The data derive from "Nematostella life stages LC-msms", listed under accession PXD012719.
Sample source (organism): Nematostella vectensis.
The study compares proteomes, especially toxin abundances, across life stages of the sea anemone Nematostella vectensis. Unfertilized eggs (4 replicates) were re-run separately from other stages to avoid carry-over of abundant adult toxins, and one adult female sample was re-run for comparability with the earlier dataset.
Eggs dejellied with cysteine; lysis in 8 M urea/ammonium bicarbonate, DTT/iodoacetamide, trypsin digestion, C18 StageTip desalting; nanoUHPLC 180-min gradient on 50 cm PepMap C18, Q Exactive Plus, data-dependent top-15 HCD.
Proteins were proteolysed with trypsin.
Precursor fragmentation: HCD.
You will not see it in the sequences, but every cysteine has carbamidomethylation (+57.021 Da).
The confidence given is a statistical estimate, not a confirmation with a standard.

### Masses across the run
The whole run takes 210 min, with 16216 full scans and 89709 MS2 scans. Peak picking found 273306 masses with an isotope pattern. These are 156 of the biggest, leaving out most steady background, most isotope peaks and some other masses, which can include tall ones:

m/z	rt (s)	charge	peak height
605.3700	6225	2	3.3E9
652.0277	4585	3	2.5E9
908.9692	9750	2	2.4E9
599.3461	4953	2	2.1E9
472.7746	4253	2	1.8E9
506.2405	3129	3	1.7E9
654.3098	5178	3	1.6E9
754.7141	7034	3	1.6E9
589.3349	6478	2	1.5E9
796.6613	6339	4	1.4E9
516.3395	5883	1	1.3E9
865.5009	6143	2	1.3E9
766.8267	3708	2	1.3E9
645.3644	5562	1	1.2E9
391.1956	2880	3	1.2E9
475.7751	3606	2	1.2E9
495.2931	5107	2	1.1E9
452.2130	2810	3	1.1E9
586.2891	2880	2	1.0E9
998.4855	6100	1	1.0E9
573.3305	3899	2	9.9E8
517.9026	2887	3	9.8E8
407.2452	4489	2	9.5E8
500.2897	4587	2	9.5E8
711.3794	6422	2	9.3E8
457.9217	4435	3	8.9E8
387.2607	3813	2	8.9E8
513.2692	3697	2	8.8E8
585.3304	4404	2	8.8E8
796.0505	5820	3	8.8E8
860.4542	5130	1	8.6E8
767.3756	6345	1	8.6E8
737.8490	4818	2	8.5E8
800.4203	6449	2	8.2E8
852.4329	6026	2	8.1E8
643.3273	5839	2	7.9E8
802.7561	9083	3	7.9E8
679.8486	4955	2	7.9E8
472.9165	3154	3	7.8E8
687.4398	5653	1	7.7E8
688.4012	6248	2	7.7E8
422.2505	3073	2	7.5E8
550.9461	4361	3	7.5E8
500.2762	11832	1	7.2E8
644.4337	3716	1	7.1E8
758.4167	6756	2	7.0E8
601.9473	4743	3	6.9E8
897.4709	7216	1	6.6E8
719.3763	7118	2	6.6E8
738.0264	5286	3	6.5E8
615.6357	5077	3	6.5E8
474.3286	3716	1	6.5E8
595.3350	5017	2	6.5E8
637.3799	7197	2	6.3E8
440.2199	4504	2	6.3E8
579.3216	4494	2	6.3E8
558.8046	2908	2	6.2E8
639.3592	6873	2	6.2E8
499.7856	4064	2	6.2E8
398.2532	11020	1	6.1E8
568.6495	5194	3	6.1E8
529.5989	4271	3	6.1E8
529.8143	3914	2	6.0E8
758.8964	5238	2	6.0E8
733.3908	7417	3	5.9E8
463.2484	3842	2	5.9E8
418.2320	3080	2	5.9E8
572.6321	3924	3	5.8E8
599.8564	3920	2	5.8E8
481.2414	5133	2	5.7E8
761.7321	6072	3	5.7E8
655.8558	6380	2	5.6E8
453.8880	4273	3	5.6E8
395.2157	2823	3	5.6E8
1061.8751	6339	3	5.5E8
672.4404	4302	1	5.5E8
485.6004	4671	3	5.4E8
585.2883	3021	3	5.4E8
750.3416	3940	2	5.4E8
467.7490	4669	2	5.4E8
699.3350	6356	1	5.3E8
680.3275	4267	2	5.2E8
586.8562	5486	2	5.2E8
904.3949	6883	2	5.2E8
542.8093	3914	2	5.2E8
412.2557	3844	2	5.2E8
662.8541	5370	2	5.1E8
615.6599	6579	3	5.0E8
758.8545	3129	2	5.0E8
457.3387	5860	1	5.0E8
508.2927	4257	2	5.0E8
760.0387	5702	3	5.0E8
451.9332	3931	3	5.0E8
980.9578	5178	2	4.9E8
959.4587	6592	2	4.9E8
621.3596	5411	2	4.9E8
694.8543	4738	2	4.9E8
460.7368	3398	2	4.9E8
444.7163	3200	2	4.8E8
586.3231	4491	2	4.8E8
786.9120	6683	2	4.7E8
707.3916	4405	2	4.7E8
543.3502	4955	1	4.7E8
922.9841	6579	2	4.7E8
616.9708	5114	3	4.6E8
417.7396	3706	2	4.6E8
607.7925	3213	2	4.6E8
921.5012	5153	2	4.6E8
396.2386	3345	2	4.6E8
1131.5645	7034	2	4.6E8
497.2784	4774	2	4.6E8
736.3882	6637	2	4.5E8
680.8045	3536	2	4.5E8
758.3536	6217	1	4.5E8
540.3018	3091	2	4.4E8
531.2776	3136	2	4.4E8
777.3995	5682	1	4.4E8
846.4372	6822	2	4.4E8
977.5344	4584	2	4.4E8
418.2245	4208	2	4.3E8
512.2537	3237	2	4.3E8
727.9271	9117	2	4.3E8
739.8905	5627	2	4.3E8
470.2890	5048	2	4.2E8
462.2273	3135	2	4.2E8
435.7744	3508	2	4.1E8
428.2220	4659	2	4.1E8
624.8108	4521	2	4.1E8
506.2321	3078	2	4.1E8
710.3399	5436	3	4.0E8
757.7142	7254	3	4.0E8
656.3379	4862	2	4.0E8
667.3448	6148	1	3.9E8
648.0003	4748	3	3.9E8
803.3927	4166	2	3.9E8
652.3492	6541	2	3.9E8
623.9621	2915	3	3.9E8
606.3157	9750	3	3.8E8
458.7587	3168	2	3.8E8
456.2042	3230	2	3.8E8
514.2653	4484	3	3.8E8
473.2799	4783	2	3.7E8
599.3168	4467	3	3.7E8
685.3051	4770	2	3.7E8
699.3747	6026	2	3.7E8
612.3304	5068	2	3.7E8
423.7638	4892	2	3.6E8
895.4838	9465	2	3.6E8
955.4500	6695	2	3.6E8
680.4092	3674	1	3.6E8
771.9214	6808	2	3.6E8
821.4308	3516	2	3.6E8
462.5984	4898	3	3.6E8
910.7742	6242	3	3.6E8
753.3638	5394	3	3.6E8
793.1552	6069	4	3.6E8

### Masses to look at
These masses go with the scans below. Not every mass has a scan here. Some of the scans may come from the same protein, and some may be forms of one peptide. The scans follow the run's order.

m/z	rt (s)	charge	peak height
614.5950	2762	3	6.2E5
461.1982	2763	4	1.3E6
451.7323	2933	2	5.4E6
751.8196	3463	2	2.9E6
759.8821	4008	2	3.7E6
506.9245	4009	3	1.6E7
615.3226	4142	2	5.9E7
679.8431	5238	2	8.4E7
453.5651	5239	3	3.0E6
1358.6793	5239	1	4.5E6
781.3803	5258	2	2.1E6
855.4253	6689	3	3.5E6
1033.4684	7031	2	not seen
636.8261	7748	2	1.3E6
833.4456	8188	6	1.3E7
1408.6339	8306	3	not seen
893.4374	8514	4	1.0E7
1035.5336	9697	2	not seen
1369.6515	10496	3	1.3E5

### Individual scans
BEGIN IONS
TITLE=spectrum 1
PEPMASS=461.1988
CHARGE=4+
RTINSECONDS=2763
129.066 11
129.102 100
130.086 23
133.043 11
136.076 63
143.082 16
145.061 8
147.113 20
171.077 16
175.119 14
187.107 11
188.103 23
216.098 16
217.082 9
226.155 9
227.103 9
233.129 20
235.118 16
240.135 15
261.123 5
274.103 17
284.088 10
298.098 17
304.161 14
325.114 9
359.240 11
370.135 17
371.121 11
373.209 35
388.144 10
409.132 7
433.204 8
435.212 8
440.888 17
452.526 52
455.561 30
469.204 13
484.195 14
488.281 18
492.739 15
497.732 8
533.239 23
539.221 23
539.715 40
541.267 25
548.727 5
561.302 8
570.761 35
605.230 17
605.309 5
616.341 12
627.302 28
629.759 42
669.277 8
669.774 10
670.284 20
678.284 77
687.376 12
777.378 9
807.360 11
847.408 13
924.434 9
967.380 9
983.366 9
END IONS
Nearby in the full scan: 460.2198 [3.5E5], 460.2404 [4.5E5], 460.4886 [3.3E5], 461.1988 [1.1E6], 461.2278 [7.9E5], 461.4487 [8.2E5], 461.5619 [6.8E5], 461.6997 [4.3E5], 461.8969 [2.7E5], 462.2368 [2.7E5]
Matches: {"NTGDVPYQCHHCPEK": 0.99}
Annotation:
y1-H2O	129.10
y1-NH3	130.09
C(cam) immonium	133.04
Y immonium	136.08
y1	147.11
y3++	187.11
a2	188.10
b2	216.10
int. PE	227.10
int. PY-CO	233.13
int. PY	261.12
int. TGD	274.10
int. CH	298.10
b4-H2O	370.14
b4-NH3	371.12
y3	373.21
b4	388.14
y10+++	452.53
b5-H2O	469.20
y7++	484.20
y4	533.24
y8-H2O++	539.22
y8-NH3++	539.72
y9++	629.76
y10-H2O++	669.28
y10-NH3++	669.77
y10++	678.28
y6	807.36
y7	967.38

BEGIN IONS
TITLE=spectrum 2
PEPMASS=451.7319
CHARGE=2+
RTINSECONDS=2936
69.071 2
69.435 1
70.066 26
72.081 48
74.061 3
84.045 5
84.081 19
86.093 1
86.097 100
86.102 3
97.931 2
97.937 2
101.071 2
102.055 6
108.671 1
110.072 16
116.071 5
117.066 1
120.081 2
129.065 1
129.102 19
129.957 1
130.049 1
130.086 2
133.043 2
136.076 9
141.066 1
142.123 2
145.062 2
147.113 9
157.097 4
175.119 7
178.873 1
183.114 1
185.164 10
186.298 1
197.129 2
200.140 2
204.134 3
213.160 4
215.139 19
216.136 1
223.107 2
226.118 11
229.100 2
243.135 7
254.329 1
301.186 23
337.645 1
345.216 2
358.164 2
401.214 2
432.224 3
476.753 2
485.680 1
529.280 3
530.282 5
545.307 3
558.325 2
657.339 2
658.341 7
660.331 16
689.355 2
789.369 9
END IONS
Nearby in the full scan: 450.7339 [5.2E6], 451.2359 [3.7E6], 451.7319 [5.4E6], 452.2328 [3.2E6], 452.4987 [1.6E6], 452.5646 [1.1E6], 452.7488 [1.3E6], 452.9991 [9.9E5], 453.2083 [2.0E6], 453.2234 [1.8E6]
Matches: {"IEDLQER": 0.95}
Annotation:
E-H2O immonium	84.05
L/I immonium	86.10
Q immonium	101.07
E immonium	102.06
y1	175.12
a2	215.14
b2	243.14
b3	358.16
y3	432.22
y4	545.31
y5	660.33
y6	789.37

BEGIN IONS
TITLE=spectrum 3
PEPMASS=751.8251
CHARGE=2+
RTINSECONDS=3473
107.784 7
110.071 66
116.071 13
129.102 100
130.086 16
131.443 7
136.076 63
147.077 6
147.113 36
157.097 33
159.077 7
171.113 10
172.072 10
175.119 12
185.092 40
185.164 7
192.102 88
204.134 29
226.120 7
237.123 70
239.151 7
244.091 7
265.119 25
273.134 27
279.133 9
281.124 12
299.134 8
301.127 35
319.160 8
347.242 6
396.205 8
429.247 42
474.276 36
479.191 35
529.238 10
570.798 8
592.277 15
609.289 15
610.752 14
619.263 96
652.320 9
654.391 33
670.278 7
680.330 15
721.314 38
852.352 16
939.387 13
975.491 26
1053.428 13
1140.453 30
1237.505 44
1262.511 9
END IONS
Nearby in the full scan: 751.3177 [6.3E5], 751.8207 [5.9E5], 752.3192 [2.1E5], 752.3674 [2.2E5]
Matches: {"YTPSNSMELCDGK selected as M+1": 0.90}
Annotation:
y1-H2O	129.10
y1-NH3	130.09
Y immonium	136.08
y1	147.11
int. PS-CO	157.10
int. PS	185.09
y2	204.13
a2	237.12
b2	265.12
int. PSN-H2O	281.12
int. PSN	299.13
y3	319.16
y4	479.19
y5	592.28
y11-NH3++	610.75
y11++	619.26
y6	721.31
y7	852.35
y8	939.39
y9	1053.43
y10	1140.45
y11	1237.51

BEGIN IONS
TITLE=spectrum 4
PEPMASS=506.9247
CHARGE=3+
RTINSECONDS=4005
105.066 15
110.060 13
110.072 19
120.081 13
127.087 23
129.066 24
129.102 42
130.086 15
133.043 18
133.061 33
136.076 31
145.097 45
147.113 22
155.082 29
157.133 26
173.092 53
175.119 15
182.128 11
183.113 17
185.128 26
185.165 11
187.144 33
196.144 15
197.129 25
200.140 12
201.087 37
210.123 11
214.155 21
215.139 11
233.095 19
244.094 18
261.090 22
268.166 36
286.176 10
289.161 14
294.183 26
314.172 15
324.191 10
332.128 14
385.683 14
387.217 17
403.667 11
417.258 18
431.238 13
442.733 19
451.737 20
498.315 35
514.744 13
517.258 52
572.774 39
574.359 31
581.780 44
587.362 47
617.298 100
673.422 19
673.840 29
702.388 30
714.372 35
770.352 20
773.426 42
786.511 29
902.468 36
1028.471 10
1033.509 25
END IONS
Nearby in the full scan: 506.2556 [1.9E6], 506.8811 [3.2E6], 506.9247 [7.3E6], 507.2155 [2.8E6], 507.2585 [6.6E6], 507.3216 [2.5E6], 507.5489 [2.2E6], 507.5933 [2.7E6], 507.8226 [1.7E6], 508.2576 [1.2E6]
Matches: {"ATLAEMEADGLKNR": 0.99}
Annotation:
a2	145.10
b2-H2O	155.08
int. LA-CO	157.13
b2	173.09
y1	175.12
int. LA	185.13
int. TL-CO	187.14
int. TL-H2O	197.13
int. AE	201.09
int. TL	215.14
int. EM-CO	233.10
int. ADG	244.09
int. EM	261.09
b3-H2O	268.17
b3	286.18
y2	289.16
y5++	294.18
int. LAE	314.17
int. AEM	332.13
y7++	387.22
y3	417.26
y8-H2O++	442.73
y8++	451.74
y9++	517.26
y10-H2O++	572.77
y10++	581.78
y5	587.36
b6	617.30
y12++	673.84
y6	702.39
y7	773.43
y8	902.47
y9	1033.51

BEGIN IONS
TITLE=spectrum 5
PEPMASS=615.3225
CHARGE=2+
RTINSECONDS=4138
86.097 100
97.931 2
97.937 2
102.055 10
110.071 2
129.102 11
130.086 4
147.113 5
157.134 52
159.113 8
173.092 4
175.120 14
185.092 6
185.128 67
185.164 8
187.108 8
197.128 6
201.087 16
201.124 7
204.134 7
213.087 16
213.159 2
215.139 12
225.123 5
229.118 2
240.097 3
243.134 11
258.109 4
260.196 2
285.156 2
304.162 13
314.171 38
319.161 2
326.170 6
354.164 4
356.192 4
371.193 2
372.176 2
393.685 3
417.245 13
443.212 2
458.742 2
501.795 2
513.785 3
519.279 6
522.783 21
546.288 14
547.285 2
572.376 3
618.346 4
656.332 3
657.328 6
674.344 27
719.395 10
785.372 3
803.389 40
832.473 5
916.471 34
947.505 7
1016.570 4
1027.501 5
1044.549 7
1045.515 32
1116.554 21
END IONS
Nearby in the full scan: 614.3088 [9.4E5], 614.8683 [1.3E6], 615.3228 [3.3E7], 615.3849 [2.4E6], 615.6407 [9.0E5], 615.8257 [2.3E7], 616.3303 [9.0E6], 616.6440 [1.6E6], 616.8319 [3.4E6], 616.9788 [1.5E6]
Matches: {"IAELEQEIER": 0.99}
Annotation:
L/I immonium	86.10
E immonium	102.06
a2	157.13
int. AE-CO	173.09
y1	175.12
b2	185.13
int. AE	201.09
int. EL-CO	215.14
int. EL-H2O	225.12
int. EQ-H2O	240.10
int. EL	243.13
int. EQ	258.11
y2	304.16
b3	314.17
int. ELE-H2O	354.16
int. LEQ	371.19
int. ELE	372.18
y6-NH3++	393.69
y3	417.25
int. AELE	443.21
y7++	458.74
y4	546.29
y5-H2O	656.33
y5	674.34
y6-H2O	785.37
y6	803.39
y7	916.47
y8-H2O	1027.50
y8	1045.52
y9	1116.55

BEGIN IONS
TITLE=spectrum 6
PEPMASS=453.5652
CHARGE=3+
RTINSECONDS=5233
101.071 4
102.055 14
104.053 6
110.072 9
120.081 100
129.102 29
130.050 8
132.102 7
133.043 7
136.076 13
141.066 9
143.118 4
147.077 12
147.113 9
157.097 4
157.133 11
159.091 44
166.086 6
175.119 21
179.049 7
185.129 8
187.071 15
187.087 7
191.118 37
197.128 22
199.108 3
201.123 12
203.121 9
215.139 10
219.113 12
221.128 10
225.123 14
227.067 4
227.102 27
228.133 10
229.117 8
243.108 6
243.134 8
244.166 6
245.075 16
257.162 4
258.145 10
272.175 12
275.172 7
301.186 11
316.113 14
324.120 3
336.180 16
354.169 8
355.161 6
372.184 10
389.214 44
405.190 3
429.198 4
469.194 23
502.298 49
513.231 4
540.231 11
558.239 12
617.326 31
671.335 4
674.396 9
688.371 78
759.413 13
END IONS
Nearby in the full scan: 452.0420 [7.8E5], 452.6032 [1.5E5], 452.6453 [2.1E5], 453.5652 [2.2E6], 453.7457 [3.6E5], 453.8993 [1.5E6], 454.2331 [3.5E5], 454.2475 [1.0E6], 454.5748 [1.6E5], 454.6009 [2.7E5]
Matches: {"ELEDALADLNQK": 0.99}
Annotation:
Q immonium	101.07
a1	102.06
y1-H2O	129.10
y1	147.11
a2	215.14
b2-H2O	225.12
b2	243.13
y2-H2O	257.16
y2-NH3	258.15
y2	275.17
int. EDA	316.11
b3-H2O	354.17
y3-NH3	372.18
y3	389.21
int. LEDA	429.20
b4-H2O	469.19
y4	502.30
b5-H2O	540.23
b5	558.24
y5	617.33

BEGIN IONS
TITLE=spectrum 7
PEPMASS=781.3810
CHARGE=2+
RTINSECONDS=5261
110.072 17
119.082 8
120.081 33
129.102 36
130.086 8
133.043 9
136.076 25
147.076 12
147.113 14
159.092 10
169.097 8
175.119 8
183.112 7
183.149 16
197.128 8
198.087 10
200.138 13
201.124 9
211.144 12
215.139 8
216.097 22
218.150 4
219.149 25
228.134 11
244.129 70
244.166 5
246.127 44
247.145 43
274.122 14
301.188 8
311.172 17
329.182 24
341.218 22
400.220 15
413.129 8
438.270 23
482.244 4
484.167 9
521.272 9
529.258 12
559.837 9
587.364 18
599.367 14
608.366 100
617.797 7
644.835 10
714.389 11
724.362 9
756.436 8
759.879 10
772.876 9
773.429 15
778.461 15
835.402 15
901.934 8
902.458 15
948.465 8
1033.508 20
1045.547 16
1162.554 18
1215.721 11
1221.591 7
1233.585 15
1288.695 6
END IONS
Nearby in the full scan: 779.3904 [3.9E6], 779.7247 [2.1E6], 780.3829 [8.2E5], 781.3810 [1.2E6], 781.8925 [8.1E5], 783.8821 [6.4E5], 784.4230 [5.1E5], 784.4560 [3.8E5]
Relative to scan 4, the neutral mass is about 43.00 Da heavier. Recurring here: that scan's y1, y5, y7, y8 and y9.
Matches: {"[Carbamyl]-ATLAEMEADGLKNR": 0.80}
Annotation:
y1	175.12
b2-H2O	198.09
b2	216.10
a3	301.19
b3-H2O	311.17
b3	329.18
b4	400.22
b5	529.26
y5	587.36
y13++	724.36
p-NH3++	772.88
y7	773.43
y8	902.46
y9	1033.51
y10	1162.55
y11	1233.59

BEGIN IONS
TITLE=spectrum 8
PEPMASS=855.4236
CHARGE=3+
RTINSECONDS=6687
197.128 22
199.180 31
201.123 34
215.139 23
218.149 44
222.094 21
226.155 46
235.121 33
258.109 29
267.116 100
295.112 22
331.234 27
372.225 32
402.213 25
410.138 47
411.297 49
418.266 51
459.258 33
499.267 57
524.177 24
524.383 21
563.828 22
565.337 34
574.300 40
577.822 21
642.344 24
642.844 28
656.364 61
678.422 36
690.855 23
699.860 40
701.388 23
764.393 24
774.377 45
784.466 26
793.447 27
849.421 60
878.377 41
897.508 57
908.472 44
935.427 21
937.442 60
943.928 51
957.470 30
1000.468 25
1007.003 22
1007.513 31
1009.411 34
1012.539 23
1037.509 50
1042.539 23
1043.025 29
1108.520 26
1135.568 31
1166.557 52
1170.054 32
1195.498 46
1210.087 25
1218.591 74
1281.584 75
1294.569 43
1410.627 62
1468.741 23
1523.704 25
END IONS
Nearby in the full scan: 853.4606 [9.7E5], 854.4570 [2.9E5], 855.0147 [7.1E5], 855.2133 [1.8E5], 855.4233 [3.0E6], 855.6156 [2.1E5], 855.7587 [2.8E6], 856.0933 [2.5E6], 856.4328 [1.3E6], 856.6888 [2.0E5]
Matches: {"KPSETLKEQLEDEEDDLFSLAK": 0.99}
Annotation:
int. TL-H2O	197.13
y2-NH3	201.12
int. TL	215.14
y2	218.15
b2	226.16
int. EQ	258.11
y3	331.23
y4	418.27
y5	565.34
b10++	577.82
b11++	642.34
b11++ isotope	642.84
b6	656.36
y6	678.42
b12-H2O++	690.86
b12++	699.86
b13++	764.39
b7	784.47
y7	793.45
p-H2O+++	849.42
y8	908.47
b16-NH3++	935.43
b16++	943.93
b17++	1000.47
y9	1037.51
b19-H2O++	1108.52
y10	1166.56
y20++	1170.05
y21-NH3++	1210.09
y21++	1218.59
y11	1281.58
y12	1410.63
y13	1523.70

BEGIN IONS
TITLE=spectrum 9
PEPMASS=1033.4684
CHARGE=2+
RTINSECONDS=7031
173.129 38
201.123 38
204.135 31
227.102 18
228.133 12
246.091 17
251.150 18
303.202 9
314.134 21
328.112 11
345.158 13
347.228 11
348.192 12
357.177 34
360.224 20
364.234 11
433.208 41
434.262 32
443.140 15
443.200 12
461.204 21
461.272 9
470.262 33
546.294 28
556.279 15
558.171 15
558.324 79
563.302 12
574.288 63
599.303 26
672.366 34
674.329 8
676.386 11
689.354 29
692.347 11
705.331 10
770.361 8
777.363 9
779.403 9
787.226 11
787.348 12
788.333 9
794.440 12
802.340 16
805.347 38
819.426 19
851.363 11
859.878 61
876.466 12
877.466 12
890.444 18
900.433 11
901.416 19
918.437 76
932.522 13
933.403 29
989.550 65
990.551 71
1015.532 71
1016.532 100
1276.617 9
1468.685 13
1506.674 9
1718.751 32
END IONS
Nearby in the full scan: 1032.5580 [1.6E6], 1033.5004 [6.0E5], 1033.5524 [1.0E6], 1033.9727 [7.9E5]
Matches: {"SLFPDDDDNDLFNPTGVGK": 0.99}
Annotation:
a2	173.13
b2	201.12
y2	204.14
y3	303.20
int. PDD	328.11
b3	348.19
y4	360.22
int. PDDD	443.14
y5	461.27
int. PDDDD	558.17
y6	558.32
y7	672.37
y15-H2O++	802.34
y16-NH3++	851.36
y16++	859.88
y9	932.52
y12	1276.62
y14	1506.67
y16	1718.75

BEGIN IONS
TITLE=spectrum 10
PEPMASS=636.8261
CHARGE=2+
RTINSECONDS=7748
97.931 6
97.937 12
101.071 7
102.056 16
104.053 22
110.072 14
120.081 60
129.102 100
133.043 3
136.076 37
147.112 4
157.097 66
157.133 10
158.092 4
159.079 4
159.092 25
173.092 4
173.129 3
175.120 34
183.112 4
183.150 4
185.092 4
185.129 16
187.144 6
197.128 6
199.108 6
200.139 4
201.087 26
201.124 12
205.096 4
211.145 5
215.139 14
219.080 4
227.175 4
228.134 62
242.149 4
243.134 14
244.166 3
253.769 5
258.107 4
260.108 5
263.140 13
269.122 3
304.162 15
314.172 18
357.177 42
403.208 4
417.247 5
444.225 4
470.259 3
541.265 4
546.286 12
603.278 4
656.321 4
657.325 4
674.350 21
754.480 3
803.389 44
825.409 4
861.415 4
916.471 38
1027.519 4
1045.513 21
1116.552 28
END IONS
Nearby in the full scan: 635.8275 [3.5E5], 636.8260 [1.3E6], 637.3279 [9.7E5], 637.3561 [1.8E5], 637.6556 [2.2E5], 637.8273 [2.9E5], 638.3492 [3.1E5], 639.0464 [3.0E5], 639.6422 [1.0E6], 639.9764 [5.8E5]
Compared with scan 5, the neutral mass is about 43.01 Da heavier. The peaks in common include scan 5's y2, y3, y4, y5, y6, y7, y8 and y9. Moved by the same mass: that scan's b2 to 228.13, b3 to 357.18.
Matches: {"[Carbamyl]-IAELEQEIER": 0.90}
Annotation:
Q immonium	101.07
E immonium	102.06
a1	129.10
b1	157.10
y1-NH3	158.09
int. AE-CO	173.09
y1	175.12
a2	200.14
int. AE	201.09
int. EL-CO	215.14
b2	228.13
int. EL	243.13
int. EQ	258.11
y2	304.16
int. AEL	314.17
b3	357.18
y3	417.25
b4	470.26
y4	546.29
y5-NH3	657.33
y5	674.35
y6	803.39
y7	916.47
y8	1045.51
y9	1116.55

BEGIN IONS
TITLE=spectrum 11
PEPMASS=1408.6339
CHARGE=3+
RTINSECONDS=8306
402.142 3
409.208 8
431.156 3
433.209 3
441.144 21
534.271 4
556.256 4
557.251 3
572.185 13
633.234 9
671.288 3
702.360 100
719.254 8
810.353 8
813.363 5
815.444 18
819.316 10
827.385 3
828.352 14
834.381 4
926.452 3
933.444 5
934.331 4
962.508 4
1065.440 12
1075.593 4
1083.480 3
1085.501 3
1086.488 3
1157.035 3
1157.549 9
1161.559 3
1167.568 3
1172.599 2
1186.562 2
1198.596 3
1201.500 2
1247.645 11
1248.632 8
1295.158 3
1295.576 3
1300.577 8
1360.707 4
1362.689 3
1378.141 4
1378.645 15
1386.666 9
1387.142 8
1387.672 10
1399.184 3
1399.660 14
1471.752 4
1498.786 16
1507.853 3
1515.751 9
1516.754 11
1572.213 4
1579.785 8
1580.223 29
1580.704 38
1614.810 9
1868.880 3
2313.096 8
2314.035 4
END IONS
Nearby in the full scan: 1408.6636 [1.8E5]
Matches: {"SATCPDPVGPTPSNSIFSVDN[Deamidated]QDDDEDIGDLFIPAGAMQK selected as M+2": 0.20, "SATCPDPVGPTPSN[Deamidated]SIFSVDNQDDDEDIGDLFIPAGAMQK selected as M+2": 0.20, "SATCPDPVGPTPSNSIFSVDNQDDDEDIGDLFIPAGAMQK selected as M+3": 0.15, "SATCPDPVGPTPSNSIFSVDNQ[Deamidated]DDDEDIGDLFIPAGAMQK selected as M+2": 0.05}
Annotation, assuming the first:
b4-H2O	402.14
int. PDPV	409.21
int. GDLF	433.21
y5	534.27
int. PAGAMQ	556.26
y7	702.36
b8-H2O	810.35
y8	815.44
b8	828.35
y9	962.51
y10	1075.59
b11	1083.48
y11-H2O	1172.60
y12	1247.65
y13	1360.71

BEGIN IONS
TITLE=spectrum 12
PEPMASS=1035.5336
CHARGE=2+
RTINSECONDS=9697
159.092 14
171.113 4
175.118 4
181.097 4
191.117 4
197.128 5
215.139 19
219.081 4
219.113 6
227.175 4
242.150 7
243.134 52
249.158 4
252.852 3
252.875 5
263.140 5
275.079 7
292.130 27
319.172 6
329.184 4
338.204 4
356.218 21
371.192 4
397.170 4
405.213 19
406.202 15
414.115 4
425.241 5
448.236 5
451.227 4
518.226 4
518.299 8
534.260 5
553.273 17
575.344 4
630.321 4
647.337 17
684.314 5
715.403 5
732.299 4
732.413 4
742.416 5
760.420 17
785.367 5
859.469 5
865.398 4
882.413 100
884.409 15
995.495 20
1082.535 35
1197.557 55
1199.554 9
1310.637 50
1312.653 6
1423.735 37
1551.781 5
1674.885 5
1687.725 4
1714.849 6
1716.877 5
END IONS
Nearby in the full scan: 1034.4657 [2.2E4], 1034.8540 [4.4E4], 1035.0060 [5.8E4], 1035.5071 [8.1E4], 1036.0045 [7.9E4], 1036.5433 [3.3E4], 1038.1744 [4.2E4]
Matches: {"ELIYQLLDALPTM[Oxidation]FSGSR": 0.55, "ELIYQLLDALP[Oxidation]TMFSGSR": 0.40}
Annotation, assuming the first:
y1	175.12
a2	215.14
int. LI	227.18
int. QL	242.15
b2	243.13
int. YQ	292.13
y3	319.17
b3-H2O	338.20
b3	356.22
int. IYQ	405.21
y4	406.20
int. LIYQ	518.30
y5	553.27
b5-NH3	630.32
b5	647.34
b6-H2O	742.42
b6	760.42
y10	1082.54
y11	1197.56
y12	1310.64
y13	1423.74
y14	1551.78
y15	1714.85

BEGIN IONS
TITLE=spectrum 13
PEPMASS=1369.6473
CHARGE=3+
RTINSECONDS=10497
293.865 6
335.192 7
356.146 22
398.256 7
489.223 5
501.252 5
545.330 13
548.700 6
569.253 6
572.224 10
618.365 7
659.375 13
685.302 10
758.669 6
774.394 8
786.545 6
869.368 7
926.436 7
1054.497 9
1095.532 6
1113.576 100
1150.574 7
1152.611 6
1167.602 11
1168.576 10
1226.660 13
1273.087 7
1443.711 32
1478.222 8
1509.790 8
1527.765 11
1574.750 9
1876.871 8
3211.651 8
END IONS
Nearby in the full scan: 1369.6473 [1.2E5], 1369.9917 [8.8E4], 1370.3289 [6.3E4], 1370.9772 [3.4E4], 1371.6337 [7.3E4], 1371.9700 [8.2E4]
Matches: {"DTPEEIIQQLFNVAN[Deamidated]YNNIAENMGCLPELDNPLSTK selected as M+1": 0.20, "DTPEEIIQQLFNVANYNN[Deamidated]IAENMGCLPELDNPLSTK selected as M+1": 0.20, "DTPEEIIQQLFNVANYN[Deamidated]NIAENMGCLPELDNPLSTK selected as M+1": 0.20, "DTPEEIIQQLFNVANYNNIAEN[Deamidated]MGCLPELDNPLSTK selected as M+1": 0.20}
Annotation, assuming the first:
y3	335.19
int. PEE	356.15
y5	545.33
int. PELDN	569.25
b5	572.22
y6	659.38
b6	685.30
y7	774.39
b8	926.44
b9	1054.50
y10	1113.58
b10-NH3	1150.57
b10	1167.60
y11	1226.66
y13	1443.71
b13	1527.77
y14	1574.75
b16	1876.87

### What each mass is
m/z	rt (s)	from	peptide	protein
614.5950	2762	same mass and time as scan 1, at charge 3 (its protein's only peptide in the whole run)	NTGDVPYQCHHCPEK	C2H2-type domain-containing protein (A7S8B6) (rests on one peptide)
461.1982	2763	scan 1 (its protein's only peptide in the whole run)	NTGDVPYQCHHCPEK	C2H2-type domain-containing protein (A7S8B6) (rests on one peptide)
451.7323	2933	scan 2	IEDLQER	Tropomyosin 3 (Q0ZDL9)
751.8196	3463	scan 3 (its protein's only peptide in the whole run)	YTPSNSMELCDGK selected as M+1	Laminin G domain-containing protein (A7SAH0) (rests on one peptide)
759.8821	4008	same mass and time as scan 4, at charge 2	ATLAEMEADGLKNR	Tropomyosin 3 (Q0ZDL9)
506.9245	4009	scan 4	ATLAEMEADGLKNR	Tropomyosin 3 (Q0ZDL9)
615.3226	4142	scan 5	IAELEQEIER	Tropomyosin 3 (Q0ZDL9)
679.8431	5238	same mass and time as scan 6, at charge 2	ELEDALADLNQK	Tropomyosin 3 (Q0ZDL9)
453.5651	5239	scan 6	ELEDALADLNQK	Tropomyosin 3 (Q0ZDL9)
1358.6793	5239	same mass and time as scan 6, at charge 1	ELEDALADLNQK	Tropomyosin 3 (Q0ZDL9)
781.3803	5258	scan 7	[Carbamyl]-ATLAEMEADGLKNR (uncertain)	Tropomyosin 3 (Q0ZDL9), if the peptide is right
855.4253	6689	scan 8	KPSETLKEQLEDEEDDLFSLAK	PX domain-containing protein (A7T1E5)
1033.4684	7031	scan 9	SLFPDDDDNDLFNPTGVGK	PX domain-containing protein (A7T1E5)
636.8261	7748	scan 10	[Carbamyl]-IAELEQEIER	Tropomyosin 3 (Q0ZDL9)
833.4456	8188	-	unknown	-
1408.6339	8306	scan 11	SATCPDPVGPTPSNSIFSVDN[Deamidated]QDDDEDIGDLFIPAGAMQK selected as M+2 (only a guess)	PX domain-containing protein (A7T1E5), if the peptide is right
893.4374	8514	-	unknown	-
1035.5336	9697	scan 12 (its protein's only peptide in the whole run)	ELIYQLLDALPTM[Oxidation]FSGSR (site uncertain)	Protein transport protein SEC24 (A7T276) (rests on one peptide)
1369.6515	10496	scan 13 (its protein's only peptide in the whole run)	DTPEEIIQQLFNVAN[Deamidated]YNNIAENMGCLPELDNPLSTK selected as M+1 (only a guess)	Protein transport protein SEC24 (A7T276), if the peptide is right (rests on one peptide)

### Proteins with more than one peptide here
- Scans 2, 4, 5, 6 and 10: 4 peptides of Tropomyosin 3 (Q0ZDL9). These scans cover residues 36-49, 148-157, 183-189 and 231-242 of its 245 residues. Scan 7 may belong here too.
- Scans 8 and 9: 2 peptides of PX domain-containing protein (NEMVEDRAFT_v1g220885, A7T1E5). These scans cover residues 138-159 and 317-335 of its 364 residues. Scan 11 may belong here too.